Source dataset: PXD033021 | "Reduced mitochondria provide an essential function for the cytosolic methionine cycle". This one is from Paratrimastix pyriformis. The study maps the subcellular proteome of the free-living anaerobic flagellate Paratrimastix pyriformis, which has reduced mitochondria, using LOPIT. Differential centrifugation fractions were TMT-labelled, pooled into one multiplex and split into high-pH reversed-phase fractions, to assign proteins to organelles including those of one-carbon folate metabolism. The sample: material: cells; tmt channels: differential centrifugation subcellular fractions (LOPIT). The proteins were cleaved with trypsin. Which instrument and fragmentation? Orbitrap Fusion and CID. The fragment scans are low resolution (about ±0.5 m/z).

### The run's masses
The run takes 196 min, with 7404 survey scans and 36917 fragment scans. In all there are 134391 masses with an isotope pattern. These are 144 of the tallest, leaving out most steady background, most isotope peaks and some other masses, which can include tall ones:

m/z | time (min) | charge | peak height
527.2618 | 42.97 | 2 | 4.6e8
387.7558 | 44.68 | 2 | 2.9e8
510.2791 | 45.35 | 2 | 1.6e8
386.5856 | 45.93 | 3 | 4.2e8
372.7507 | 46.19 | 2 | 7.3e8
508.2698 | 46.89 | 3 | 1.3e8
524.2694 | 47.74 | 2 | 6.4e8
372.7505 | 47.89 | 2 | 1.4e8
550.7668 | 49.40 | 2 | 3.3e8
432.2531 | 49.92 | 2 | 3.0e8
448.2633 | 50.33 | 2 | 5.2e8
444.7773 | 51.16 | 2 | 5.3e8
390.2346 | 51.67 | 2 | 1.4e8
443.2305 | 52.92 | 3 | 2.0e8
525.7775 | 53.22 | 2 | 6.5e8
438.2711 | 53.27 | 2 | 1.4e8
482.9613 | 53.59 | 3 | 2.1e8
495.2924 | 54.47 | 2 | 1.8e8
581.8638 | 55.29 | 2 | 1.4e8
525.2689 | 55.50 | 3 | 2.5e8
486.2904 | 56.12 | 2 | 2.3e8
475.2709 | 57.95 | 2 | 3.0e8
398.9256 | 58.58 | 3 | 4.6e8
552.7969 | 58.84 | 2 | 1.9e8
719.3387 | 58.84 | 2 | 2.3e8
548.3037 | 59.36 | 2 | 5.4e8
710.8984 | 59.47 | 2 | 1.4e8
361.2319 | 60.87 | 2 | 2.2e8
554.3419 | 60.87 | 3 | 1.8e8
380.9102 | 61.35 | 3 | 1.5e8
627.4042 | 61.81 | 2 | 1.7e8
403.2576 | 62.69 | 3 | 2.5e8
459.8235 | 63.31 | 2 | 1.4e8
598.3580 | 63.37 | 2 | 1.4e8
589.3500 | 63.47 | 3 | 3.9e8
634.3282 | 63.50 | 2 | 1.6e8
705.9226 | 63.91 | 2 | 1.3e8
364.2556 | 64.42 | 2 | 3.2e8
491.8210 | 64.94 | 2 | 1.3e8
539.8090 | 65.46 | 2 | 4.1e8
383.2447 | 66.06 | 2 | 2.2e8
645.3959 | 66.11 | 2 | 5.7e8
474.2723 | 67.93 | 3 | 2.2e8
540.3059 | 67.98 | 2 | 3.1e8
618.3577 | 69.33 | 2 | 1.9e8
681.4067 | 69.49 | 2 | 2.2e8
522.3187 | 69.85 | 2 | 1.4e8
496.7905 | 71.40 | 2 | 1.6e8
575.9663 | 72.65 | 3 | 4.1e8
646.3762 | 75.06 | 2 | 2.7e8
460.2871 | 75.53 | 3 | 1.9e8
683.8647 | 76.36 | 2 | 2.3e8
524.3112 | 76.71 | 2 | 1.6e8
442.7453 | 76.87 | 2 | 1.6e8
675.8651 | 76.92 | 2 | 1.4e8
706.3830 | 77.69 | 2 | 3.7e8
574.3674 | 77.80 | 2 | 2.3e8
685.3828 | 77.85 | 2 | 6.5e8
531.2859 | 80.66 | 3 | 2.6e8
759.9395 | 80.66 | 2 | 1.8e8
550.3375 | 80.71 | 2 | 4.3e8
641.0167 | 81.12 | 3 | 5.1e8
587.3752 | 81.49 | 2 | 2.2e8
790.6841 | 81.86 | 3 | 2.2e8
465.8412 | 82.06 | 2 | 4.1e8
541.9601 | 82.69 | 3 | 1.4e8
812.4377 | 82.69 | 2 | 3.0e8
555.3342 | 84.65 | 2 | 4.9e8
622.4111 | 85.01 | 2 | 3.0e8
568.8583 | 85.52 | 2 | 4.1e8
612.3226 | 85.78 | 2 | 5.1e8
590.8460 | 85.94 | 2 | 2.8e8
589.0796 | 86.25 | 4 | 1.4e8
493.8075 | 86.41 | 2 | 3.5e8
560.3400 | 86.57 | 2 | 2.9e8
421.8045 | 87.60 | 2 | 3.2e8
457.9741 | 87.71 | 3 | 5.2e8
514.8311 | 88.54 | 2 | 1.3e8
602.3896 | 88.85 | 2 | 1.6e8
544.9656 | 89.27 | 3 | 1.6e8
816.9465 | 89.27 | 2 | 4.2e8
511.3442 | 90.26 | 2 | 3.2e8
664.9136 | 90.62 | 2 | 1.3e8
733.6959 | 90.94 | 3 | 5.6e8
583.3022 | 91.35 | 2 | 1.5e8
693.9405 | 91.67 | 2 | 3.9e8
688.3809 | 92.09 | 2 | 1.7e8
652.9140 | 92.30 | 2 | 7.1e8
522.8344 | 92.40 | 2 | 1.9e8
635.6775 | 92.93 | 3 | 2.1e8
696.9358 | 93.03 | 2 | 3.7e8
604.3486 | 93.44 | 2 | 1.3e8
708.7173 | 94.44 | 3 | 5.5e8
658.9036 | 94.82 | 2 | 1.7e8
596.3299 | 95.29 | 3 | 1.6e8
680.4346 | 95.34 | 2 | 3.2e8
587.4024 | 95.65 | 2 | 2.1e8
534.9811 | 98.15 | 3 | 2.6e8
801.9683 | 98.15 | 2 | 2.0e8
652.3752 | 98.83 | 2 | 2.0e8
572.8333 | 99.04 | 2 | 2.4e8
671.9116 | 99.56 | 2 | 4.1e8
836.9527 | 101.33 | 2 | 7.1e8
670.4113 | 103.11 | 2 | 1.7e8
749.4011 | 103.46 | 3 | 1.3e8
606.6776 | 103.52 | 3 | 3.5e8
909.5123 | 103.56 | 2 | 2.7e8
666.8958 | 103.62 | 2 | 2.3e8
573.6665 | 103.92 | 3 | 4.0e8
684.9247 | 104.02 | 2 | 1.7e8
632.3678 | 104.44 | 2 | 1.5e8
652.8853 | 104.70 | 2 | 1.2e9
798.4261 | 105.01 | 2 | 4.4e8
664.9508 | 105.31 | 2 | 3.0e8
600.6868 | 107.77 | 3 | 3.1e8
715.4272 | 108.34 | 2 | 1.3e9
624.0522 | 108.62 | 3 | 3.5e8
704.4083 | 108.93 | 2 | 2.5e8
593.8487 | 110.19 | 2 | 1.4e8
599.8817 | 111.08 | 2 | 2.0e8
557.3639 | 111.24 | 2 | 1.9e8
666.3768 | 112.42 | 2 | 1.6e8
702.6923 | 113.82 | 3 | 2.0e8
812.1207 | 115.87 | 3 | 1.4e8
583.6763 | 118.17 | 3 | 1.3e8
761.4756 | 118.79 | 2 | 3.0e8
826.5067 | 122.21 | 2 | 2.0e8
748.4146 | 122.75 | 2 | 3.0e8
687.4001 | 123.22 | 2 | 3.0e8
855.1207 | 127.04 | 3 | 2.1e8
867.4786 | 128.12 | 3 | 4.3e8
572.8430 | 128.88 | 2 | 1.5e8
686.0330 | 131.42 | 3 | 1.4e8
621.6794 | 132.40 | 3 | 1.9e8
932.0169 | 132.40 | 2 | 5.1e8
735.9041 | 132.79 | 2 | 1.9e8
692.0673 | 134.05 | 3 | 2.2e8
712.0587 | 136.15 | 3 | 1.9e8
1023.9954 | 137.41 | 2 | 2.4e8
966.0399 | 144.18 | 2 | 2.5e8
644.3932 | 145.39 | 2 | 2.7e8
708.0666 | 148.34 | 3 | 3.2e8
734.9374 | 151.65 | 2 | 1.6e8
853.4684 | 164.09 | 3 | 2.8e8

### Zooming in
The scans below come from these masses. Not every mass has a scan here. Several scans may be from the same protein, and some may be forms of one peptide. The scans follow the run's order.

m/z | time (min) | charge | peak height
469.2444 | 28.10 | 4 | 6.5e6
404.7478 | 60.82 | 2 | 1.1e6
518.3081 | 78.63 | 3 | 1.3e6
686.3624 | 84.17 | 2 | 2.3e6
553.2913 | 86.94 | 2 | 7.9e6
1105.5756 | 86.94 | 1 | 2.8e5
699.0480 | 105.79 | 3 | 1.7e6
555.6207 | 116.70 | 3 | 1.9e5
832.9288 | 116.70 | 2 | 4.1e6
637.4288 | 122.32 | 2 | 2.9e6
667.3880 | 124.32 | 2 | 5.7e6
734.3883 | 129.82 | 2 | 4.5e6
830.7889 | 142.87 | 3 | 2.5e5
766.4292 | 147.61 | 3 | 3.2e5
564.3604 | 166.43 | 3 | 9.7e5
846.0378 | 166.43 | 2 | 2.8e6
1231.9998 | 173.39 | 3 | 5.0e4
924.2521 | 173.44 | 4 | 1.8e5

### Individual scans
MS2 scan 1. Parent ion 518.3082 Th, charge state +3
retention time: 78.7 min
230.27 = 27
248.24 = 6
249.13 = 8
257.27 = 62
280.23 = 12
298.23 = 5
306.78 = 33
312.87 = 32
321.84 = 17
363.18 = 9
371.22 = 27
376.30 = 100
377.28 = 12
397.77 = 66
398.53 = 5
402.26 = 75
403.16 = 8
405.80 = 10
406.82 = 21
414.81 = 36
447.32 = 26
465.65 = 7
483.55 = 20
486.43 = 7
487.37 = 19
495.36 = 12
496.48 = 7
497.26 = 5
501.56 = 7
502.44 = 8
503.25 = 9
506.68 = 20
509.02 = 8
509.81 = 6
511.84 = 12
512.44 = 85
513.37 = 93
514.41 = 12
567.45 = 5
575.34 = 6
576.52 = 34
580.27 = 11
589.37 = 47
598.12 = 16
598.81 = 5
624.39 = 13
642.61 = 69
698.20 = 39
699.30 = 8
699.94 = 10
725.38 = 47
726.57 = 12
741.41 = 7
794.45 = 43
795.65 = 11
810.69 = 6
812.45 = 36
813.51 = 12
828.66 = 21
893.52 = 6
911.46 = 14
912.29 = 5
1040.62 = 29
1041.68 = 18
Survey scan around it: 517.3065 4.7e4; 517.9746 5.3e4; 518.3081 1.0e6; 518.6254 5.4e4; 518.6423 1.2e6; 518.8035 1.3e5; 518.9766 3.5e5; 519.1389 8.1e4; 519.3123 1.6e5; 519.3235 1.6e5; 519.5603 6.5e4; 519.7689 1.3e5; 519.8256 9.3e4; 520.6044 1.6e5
Peptide: (+229.16)-GDLPISVEHK(+229.16)
Match probability: 99%
Marked peaks: 376.30 is y1 | 513.37 is y2 | 512.44 is parent-H2O³⁺ | 402.26 is b2 | 397.77 is b6-H2O²⁺ | 257.27 is y2²⁺ | 589.37 is b9²⁺ | 725.38 is b5 | 794.45 is b6-H2O | 414.81 is y5²⁺ | 812.45 is b6 | 576.52 is y8²⁺ | 1040.62 is b8 | 371.22 is y4²⁺ | 447.32 is b7-H2O²⁺ | 406.82 is b6²⁺ | 828.66 is y5 | 487.37 is a3 | 1041.68 is b8 isotope | 321.84 is y3²⁺ | 911.46 is b7 | 624.39 is y3-H2O | 514.41 is y2 isotope | 495.36 is y2-H2O | 813.51 is b6 isotope | 726.57 is b5 isotope | 377.28 is y1 isotope | 405.80 is y5-H2O²⁺ | 363.18 is b5²⁺ | 403.16 is b2 isotope | 741.41 is y4 | 893.52 is b7-H2O | 567.45 is y8-H2O²⁺ | 912.29 is b7 isotope

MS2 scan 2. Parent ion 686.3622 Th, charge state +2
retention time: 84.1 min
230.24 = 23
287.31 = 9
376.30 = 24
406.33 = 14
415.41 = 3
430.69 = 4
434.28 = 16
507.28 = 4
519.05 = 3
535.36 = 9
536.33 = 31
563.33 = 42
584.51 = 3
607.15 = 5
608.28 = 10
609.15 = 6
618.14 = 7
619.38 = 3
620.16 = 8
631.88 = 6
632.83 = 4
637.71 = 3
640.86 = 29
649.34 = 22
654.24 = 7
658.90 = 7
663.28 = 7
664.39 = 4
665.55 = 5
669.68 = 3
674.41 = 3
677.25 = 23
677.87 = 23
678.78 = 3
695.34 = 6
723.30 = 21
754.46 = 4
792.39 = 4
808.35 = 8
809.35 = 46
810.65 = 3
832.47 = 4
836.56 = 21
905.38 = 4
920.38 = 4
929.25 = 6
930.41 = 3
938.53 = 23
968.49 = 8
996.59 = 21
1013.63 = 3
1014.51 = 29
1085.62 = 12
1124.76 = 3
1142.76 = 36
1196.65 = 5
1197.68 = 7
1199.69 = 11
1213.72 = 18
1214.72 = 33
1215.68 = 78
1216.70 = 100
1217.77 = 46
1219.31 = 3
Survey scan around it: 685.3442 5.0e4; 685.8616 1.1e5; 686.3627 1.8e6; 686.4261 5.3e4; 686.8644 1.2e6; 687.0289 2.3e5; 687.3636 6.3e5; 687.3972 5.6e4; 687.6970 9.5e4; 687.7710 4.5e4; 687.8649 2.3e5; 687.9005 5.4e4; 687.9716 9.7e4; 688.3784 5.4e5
Peptide: (+229.16)-GFEC(+57.02)LC(+57.02)K(+229.16)
Match probability: 99%
Marked peaks: 809.35 is y4 | 563.33 is b3 | 536.33 is y2 | 376.30 is y1 | 938.53 is y5 | 677.25 is parent-H2O²⁺ | 649.34 is y3 | 836.56 is b5 | 996.59 is b6 | 723.30 is b4 | 434.28 is b2 | 406.33 is a2 | 1085.62 is y6 | 535.36 is a3 | 287.31 is b1 | 968.49 is a6 | 808.35 is a5 | 695.34 is a4 | 920.38 is y5-H2O | 792.39 is y4-NH3

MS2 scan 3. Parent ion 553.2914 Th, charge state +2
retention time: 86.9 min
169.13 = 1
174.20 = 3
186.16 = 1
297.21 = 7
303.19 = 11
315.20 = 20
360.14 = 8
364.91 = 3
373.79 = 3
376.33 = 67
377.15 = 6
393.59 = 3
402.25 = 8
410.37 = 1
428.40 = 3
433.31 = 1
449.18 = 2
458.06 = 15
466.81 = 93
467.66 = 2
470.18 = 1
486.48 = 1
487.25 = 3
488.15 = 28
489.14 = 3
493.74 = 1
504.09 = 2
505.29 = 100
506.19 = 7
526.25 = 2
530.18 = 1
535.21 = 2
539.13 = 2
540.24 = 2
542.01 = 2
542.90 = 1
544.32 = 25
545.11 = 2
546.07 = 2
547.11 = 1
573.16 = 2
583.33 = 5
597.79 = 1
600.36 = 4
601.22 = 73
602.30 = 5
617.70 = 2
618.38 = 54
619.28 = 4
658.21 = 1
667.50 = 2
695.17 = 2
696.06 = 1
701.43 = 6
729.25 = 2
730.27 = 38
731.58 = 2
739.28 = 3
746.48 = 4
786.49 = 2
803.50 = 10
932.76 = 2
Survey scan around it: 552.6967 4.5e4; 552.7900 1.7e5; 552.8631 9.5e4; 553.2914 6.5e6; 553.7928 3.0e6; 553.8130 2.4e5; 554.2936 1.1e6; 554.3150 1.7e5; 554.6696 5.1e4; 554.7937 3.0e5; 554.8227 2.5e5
Peptide: (+42.01)-MEGQLEK(+229.16)
Match probability: 99%
Marked peaks: 505.29 is y2 | 466.81 is y6²⁺ | 601.22 is b5 | 376.33 is y1 | 618.38 is y3 | 730.27 is b6 | 488.15 is b4 | 544.32 is parent-H2O²⁺ | 458.06 is y6-H2O²⁺ | 303.19 is b2 | 803.50 is y5 | 402.25 is y5²⁺ | 360.14 is b3 | 506.19 is y2 isotope | 377.15 is y1 isotope | 602.30 is b5 isotope | 583.33 is b5-H2O | 619.28 is y3 isotope | 600.36 is y3-H2O | 746.48 is y4 | 174.20 is b1 | 373.79 is y4²⁺ | 487.25 is y2-H2O | 489.14 is b4 isotope

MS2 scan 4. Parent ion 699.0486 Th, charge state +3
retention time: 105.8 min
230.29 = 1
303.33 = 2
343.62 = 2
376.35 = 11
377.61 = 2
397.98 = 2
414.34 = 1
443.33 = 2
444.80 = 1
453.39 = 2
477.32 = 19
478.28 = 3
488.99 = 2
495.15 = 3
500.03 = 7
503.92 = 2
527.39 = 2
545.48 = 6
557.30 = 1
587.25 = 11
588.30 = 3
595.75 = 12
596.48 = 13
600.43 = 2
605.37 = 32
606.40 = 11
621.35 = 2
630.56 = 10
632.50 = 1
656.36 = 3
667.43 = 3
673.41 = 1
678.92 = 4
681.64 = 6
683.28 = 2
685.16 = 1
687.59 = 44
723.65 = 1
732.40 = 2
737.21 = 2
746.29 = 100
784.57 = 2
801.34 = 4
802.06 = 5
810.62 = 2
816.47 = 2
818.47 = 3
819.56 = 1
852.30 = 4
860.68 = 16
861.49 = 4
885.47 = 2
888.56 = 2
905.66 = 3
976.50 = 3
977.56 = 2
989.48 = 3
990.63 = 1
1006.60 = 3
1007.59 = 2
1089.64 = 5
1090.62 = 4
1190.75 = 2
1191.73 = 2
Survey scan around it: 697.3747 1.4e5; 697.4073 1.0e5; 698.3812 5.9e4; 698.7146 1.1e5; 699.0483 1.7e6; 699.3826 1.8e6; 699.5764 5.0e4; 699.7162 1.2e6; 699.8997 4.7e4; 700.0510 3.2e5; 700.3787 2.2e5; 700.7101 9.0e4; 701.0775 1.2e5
Peptide: (+229.16)-IALEC(+57.02)C(+57.02)ITSNVQTK(+229.16)
Match probability: 99%
Marked peaks: 746.29 is b11²⁺ | 687.59 is b10-H2O²⁺ | 605.37 is y3 | 477.32 is y2 | 860.68 is b13²⁺ | 595.75 is b8²⁺ | 606.40 is y3 isotope | 376.35 is y1 | 630.56 is b9-H2O²⁺ | 545.48 is b7²⁺ | 1089.64 is b7 | 1090.62 is b7 isotope | 818.47 is y5 | 1006.60 is y7 | 478.28 is y2 isotope | 905.66 is y6 | 656.36 is b4 | 976.50 is b6 | 503.92 is y7²⁺ | 1190.75 is b8 | 303.33 is y3²⁺ | 977.56 is b6 isotope | 816.47 is b5 | 1191.73 is b8 isotope | 527.39 is b3 | 1007.59 is y7 isotope | 819.56 is y5 isotope | 414.34 is b2

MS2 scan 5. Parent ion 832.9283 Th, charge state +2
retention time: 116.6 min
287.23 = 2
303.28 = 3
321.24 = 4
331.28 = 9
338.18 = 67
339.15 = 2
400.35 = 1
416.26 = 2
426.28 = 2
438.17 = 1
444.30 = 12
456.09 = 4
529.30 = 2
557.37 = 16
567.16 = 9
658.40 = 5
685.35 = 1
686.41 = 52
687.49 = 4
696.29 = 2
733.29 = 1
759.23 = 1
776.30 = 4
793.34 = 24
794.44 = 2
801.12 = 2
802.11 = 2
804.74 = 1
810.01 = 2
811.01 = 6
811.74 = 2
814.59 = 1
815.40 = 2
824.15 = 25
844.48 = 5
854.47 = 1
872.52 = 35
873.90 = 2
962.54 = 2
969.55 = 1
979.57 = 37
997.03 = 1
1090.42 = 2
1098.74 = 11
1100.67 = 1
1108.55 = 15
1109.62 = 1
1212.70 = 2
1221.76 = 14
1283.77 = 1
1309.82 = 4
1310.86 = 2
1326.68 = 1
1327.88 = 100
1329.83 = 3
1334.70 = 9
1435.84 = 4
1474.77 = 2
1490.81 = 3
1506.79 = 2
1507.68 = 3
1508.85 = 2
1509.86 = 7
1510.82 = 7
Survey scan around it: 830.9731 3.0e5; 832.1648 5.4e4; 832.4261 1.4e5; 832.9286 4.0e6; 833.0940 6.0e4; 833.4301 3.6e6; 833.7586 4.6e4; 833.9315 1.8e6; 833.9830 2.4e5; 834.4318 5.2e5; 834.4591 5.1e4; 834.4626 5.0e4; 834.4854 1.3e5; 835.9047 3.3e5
Peptide: (+229.16)-TLLEWPENDYR
Match probability: 99%
Marked peaks: 1327.88 is b9 | 338.18 is y2 | 686.41 is b4 | 979.57 is y7 | 872.52 is b5 | 824.15 is parent-H2O²⁺ | 793.34 is y6 | 557.37 is b3 | 1108.55 is y8 | 1221.76 is y9 | 444.30 is b2 | 1098.74 is b7 | 1334.70 is y10 | 567.16 is y4 | 331.28 is b1 | 844.48 is a5 | 658.40 is a4 | 1309.82 is b9-H2O | 776.30 is y6-NH3 | 687.49 is b4 isotope | 321.24 is y2-NH3 | 1490.81 is b10 | 303.28 is a1 | 1310.86 is b9-H2O isotope | 1212.70 is b8 | 426.28 is b2-H2O | 1090.42 is y8-H2O | 794.44 is y6 isotope | 1109.62 is y8 isotope | 969.55 is b6

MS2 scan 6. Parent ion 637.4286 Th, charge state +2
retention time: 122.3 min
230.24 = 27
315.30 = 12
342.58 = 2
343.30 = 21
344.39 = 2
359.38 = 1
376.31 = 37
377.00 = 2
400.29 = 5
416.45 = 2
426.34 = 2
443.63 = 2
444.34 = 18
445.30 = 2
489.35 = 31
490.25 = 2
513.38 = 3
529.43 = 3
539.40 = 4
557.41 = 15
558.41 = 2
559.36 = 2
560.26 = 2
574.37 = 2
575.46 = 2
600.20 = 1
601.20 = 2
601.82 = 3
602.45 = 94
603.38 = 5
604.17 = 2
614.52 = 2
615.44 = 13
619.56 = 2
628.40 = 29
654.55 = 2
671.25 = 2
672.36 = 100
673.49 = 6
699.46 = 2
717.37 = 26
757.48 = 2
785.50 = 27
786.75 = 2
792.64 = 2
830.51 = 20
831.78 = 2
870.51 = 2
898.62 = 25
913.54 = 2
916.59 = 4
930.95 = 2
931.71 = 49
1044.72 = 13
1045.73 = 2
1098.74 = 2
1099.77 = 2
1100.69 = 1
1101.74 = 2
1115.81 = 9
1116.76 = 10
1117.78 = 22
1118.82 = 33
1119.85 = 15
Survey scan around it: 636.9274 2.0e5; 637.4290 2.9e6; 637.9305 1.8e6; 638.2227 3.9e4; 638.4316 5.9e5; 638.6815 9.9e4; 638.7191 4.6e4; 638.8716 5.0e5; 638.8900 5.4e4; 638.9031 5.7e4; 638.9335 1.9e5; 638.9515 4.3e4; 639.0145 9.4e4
Peptide: (+229.16)-LTLDIIK(+229.16)
Match probability: 99%
Marked peaks: 672.36 is b4 | 602.45 is y3 | 931.71 is y6 | 376.31 is y1 | 489.35 is y2 | 628.40 is parent-H2O²⁺ | 785.50 is b5 | 717.37 is y4 | 898.62 is b6 | 343.30 is b1 | 830.51 is y5 | 444.34 is b2 | 557.41 is b3 | 315.30 is a1 | 673.49 is b4 isotope | 603.38 is y3 isotope | 539.40 is b3-H2O | 529.43 is a3 | 490.25 is y2 isotope | 757.48 is a5 | 558.41 is b3 isotope | 445.30 is b2 isotope

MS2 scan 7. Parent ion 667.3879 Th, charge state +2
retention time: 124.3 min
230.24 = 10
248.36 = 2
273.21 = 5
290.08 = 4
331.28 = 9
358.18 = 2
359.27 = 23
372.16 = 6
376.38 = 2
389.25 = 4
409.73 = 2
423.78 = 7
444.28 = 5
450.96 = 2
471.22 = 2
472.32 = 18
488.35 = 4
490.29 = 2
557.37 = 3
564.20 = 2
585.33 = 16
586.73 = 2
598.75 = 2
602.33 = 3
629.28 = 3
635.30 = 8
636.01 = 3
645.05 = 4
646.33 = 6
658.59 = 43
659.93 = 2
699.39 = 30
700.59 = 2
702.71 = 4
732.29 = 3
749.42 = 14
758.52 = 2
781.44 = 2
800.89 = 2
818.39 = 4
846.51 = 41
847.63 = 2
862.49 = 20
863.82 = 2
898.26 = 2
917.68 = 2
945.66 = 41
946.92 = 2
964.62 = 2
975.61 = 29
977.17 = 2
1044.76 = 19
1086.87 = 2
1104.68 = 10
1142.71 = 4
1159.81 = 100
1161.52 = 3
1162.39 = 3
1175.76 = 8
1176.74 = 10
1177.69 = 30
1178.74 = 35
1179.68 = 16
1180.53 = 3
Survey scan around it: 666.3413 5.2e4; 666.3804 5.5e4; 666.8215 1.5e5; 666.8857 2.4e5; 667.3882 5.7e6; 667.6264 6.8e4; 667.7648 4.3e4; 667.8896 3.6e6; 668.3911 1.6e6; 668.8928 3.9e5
Peptide: (+229.16)-ELLNFVVDR
Match probability: 99%
Marked peaks: 1159.81 is b8 | 658.59 is parent-H2O²⁺ | 846.51 is b5 | 945.66 is b6 | 699.39 is b4 | 975.61 is y8 | 359.27 is b1 | 862.49 is y7 | 1044.76 is b7 | 472.32 is b2 | 585.33 is b3 | 749.42 is y6 | 331.28 is a1 | 635.30 is y5 | 372.16 is y3-NH3 | 273.21 is y2-NH3 | 444.28 is a2 | 1142.71 is b8-NH3 | 290.08 is y2 | 389.25 is y3 | 732.29 is y6-NH3 | 557.37 is a3 | 847.63 is b5 isotope | 471.22 is y4-NH3 | 700.59 is b4 isotope

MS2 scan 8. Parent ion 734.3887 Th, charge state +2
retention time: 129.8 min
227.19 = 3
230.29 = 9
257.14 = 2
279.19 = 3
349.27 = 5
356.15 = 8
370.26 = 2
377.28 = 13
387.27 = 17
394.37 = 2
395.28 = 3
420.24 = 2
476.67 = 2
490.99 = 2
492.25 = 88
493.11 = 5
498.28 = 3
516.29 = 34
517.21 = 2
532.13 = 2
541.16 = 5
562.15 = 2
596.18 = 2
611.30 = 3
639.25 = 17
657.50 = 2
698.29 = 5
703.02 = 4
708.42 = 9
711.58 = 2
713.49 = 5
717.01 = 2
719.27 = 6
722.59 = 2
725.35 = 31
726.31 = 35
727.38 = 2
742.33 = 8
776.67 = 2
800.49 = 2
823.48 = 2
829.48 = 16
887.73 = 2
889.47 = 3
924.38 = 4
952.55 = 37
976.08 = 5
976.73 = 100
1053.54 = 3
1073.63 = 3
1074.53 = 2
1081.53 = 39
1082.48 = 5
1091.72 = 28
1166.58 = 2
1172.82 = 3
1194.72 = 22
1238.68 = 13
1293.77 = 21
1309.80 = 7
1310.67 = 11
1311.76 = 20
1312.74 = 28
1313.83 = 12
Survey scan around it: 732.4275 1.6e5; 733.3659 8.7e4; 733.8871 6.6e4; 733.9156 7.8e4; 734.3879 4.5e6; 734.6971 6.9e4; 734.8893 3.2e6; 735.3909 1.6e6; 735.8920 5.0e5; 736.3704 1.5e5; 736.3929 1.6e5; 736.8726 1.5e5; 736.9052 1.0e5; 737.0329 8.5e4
Peptide: (+229.16)-FDFSPEELVR
Match probability: 99%
Marked peaks: 976.73 is y8 | 492.25 is b2 | 1081.53 is b7 | 952.55 is b6 | 726.31 is b4 | 516.29 is y4 | 725.35 is parent-H2O²⁺ | 1091.72 is y9 | 1194.72 is b8 | 1293.77 is b9 | 639.25 is b3 | 387.27 is y3 | 829.48 is y7 | 377.28 is b1 | 708.42 is b4-H2O | 742.33 is y6 | 493.11 is b2 isotope | 349.27 is a1 | 1082.48 is b7 isotope | 698.29 is a4 | 611.30 is a3 | 1073.63 is y9-H2O | 1053.54 is a7 | 498.28 is y4-H2O | 257.14 is y2-NH3 | 517.21 is y4 isotope | 727.38 is b4 isotope | 823.48 is b5

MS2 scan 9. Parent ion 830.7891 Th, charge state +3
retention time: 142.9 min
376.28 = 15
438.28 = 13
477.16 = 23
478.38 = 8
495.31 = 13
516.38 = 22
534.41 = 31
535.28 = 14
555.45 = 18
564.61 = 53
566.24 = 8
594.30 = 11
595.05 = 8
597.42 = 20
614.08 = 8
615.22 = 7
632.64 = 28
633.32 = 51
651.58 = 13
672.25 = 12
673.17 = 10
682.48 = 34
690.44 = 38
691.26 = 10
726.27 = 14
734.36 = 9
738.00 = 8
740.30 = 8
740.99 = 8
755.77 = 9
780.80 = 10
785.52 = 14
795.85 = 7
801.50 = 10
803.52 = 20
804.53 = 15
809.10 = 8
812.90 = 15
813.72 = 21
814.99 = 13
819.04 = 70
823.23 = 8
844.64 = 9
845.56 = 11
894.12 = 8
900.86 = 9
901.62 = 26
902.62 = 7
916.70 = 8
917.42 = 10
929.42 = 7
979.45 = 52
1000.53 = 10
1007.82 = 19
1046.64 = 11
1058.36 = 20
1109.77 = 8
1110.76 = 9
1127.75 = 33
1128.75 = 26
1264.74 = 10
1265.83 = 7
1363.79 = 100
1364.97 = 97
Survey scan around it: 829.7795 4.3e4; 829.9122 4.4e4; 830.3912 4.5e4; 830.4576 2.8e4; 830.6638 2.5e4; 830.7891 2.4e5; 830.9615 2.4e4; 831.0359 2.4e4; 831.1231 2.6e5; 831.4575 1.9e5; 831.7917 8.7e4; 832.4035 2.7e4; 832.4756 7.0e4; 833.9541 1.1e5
Peptide: (+229.16)-TEENDLDFAVPGGLIGVGTK(+229.16)
Match probability: 99%
Marked peaks: 1363.79 is b10 | 1364.97 is b10 isotope | 564.61 is y10²⁺ | 979.45 is b17²⁺ | 633.32 is y4 | 690.44 is y5 | 682.48 is b10²⁺ | 1127.75 is y10 | 534.41 is y3 | 1128.75 is y10 isotope | 477.16 is y2 | 1058.36 is b19²⁺ | 803.52 is y6 | 376.28 is y1 | 535.28 is y3 isotope | 785.52 is y6-H2O | 1046.64 is b7 | 1264.74 is b9 | 691.26 is y5 isotope | 780.80 is y14²⁺ | 900.86 is b15²⁺ | 844.64 is b14²⁺ | 614.08 is y11²⁺ | 1109.77 is y10-H2O | 916.70 is y7 | 929.42 is b16²⁺ | 1265.83 is b9 isotope

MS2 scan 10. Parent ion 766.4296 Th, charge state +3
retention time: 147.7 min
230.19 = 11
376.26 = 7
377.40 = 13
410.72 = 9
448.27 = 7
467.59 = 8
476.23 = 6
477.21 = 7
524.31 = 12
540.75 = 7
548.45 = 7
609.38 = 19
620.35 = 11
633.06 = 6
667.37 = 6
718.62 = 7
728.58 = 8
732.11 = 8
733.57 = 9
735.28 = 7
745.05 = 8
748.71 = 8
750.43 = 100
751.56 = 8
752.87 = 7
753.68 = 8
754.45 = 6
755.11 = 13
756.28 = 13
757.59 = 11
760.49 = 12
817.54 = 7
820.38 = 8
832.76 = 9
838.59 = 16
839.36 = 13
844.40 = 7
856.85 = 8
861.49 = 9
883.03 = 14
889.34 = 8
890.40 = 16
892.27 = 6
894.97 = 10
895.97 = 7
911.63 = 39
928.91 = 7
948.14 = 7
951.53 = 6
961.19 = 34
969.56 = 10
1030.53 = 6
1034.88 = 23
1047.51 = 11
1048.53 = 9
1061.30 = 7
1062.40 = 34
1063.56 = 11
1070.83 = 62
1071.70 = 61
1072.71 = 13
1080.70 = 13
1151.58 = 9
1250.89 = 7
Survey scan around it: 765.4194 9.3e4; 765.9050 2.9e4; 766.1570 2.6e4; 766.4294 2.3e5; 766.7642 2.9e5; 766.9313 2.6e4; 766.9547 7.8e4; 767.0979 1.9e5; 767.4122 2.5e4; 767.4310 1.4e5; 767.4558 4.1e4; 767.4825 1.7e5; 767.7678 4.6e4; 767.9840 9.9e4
Peptide: (+229.16)-FVGSMSLEAVWSELK(+229.16)R
Match probability: 99%
Marked peaks: 911.63 is y14²⁺ | 1062.40 is b15²⁺ | 961.19 is y15²⁺ | 609.38 is y8²⁺ | 838.59 is b6 | 883.03 is y13²⁺ | 377.40 is b1 | 1080.70 is b8 | 620.35 is b4 | 757.59 is y4-NH3 | 1151.58 is b9 | 733.57 is b5-H2O | 753.68 is b12-H2O²⁺ | 1250.89 is b10 | 951.53 is b7

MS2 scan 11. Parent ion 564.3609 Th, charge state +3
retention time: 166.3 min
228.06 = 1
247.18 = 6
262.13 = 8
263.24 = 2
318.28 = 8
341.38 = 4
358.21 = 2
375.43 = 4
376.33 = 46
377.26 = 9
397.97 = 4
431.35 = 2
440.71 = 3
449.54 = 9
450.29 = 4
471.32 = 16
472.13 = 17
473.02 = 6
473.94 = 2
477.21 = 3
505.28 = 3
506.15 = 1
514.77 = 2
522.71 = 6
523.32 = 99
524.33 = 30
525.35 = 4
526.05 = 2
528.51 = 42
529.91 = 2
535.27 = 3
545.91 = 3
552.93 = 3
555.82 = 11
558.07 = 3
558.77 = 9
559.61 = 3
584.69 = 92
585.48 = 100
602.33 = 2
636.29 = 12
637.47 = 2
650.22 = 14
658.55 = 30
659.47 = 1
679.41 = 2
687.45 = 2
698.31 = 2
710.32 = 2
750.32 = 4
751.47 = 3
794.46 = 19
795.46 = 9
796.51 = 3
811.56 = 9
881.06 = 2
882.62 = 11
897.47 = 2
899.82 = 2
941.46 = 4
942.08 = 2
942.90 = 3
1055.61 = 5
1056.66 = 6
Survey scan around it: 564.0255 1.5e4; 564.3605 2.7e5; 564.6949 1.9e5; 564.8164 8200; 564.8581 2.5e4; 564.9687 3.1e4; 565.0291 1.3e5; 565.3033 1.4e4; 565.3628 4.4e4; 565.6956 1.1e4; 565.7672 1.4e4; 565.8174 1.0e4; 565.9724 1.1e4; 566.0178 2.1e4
Peptide: (+229.16)-QILPIFNLFK(+229.16)
Match probability: 99%
Marked peaks: 523.32 is y2 | 584.69 is b8²⁺ | 376.33 is y1 | 528.51 is b7²⁺ | 524.33 is y2 isotope | 658.55 is b9²⁺ | 794.46 is b5 | 471.32 is b2 or b6²⁺ | 636.29 is y3 | 449.54 is y5²⁺ | 377.26 is y1 isotope | 558.77 is parent-H2O³⁺ | 795.46 is b5 isotope | 262.13 is y2²⁺ | 1055.61 is b7 | 750.32 is y4 | 941.46 is b6 | 397.97 is b5²⁺ | 505.28 is y2-H2O | 637.47 is y3 isotope

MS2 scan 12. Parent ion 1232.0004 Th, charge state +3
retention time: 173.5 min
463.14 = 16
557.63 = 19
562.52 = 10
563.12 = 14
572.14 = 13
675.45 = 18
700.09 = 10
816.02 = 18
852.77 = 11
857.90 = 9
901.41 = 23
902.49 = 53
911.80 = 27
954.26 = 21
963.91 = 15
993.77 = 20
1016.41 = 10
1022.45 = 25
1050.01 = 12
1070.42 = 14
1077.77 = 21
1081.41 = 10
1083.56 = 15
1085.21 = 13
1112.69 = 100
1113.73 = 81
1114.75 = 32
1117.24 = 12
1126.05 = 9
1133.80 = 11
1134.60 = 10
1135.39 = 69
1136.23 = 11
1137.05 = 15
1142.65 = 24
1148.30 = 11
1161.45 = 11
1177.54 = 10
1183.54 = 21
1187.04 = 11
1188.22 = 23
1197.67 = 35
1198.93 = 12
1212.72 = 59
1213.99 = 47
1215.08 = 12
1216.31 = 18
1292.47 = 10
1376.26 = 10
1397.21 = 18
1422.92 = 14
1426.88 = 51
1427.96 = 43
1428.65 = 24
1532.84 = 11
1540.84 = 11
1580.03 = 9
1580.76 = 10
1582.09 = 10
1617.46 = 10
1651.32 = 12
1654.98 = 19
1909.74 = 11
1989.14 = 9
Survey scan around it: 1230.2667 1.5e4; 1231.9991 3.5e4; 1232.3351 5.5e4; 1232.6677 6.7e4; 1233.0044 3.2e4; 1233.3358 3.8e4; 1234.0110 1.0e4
Peptide: (+229.16)-GTIAENSPIIPVSAQLGYNIDVVC(+57.02)DYIVSK(+229.16)
Match probability: 90%
Marked peaks: 1112.69 is b9 | 1212.72 is y8 | 902.49 is b7 | 1426.88 is y10 | 1427.96 is y10 isotope | 1197.67 is a10 | 557.63 is y7²⁺ | 675.45 is y4 | 1397.21 is y23²⁺ | 463.14 is y2 | 1137.05 is y18²⁺ | 1187.04 is y19²⁺ | 562.52 is y3 | 1580.03 is b14

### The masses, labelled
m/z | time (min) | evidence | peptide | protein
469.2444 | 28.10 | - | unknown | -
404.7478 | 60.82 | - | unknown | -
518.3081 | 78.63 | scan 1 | (+229.16)-GDLPISVEHK(+229.16) | Parkin coregulated protein (A0ABQ8UMG7)
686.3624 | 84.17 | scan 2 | (+229.16)-GFEC(+57.02)LC(+57.02)K(+229.16) | adenosine deaminase (A0ABQ8UL16)
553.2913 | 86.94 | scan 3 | (+42.01)-MEGQLEK(+229.16) | protein-synthesizing GTPase (A0ABQ8UPN2)
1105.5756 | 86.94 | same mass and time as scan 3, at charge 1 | (+42.01)-MEGQLEK(+229.16) | protein-synthesizing GTPase (A0ABQ8UPN2)
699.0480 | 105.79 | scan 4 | (+229.16)-IALEC(+57.02)C(+57.02)ITSNVQTK(+229.16) | adenosine deaminase (A0ABQ8UL16)
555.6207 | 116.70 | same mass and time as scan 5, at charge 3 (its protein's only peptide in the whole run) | (+229.16)-TLLEWPENDYR | RNA-binding protein 42 (A0ABQ8UV97) (rests on one peptide)
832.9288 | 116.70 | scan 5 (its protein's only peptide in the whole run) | (+229.16)-TLLEWPENDYR | RNA-binding protein 42 (A0ABQ8UV97) (rests on one peptide)
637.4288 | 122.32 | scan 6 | (+229.16)-LTLDIIK(+229.16) | adenosine deaminase (A0ABQ8UL16)
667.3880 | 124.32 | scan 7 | (+229.16)-ELLNFVVDR | adenosine deaminase (A0ABQ8UL16)
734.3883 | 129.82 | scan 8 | (+229.16)-FDFSPEELVR | adenosine deaminase (A0ABQ8UL16)
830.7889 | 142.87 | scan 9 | (+229.16)-TEENDLDFAVPGGLIGVGTK(+229.16) | protein-synthesizing GTPase (A0ABQ8UPN2)
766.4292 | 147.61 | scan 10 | (+229.16)-FVGSMSLEAVWSELK(+229.16)R | adenosine deaminase (A0ABQ8UL16)
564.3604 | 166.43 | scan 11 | (+229.16)-QILPIFNLFK(+229.16) | Parkin coregulated protein (A0ABQ8UMG7)
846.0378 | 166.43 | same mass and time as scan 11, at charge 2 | (+229.16)-QILPIFNLFK(+229.16) | Parkin coregulated protein (A0ABQ8UMG7)
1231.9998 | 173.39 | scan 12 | (+229.16)-GTIAENSPIIPVSAQLGYNIDVVC(+57.02)DYIVSK(+229.16) | protein-synthesizing GTPase (A0ABQ8UPN2)
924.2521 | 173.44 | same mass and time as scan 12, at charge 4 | (+229.16)-GTIAENSPIIPVSAQLGYNIDVVC(+57.02)DYIVSK(+229.16) | protein-synthesizing GTPase (A0ABQ8UPN2)

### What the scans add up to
- Scans 1 and 11: 2 peptides of Parkin coregulated protein (PAPYR_5638, A0ABQ8UMG7). These scans cover residues 59-68 and 172-181 of its 237 residues.
- Scans 2, 4, 6, 7, 8 and 10: 6 peptides of adenosine deaminase (PAPYR_4924, A0ABQ8UL16). These scans cover residues 14-20, 246-254, 256-269, 344-353, 459-474 and 791-797 of its 885 residues.
- Scans 3, 9 and 12: 3 peptides of protein-synthesizing GTPase (PAPYR_2584, A0ABQ8UPN2). These scans cover residues 1-7, 243-272 and 353-372 of its 483 residues.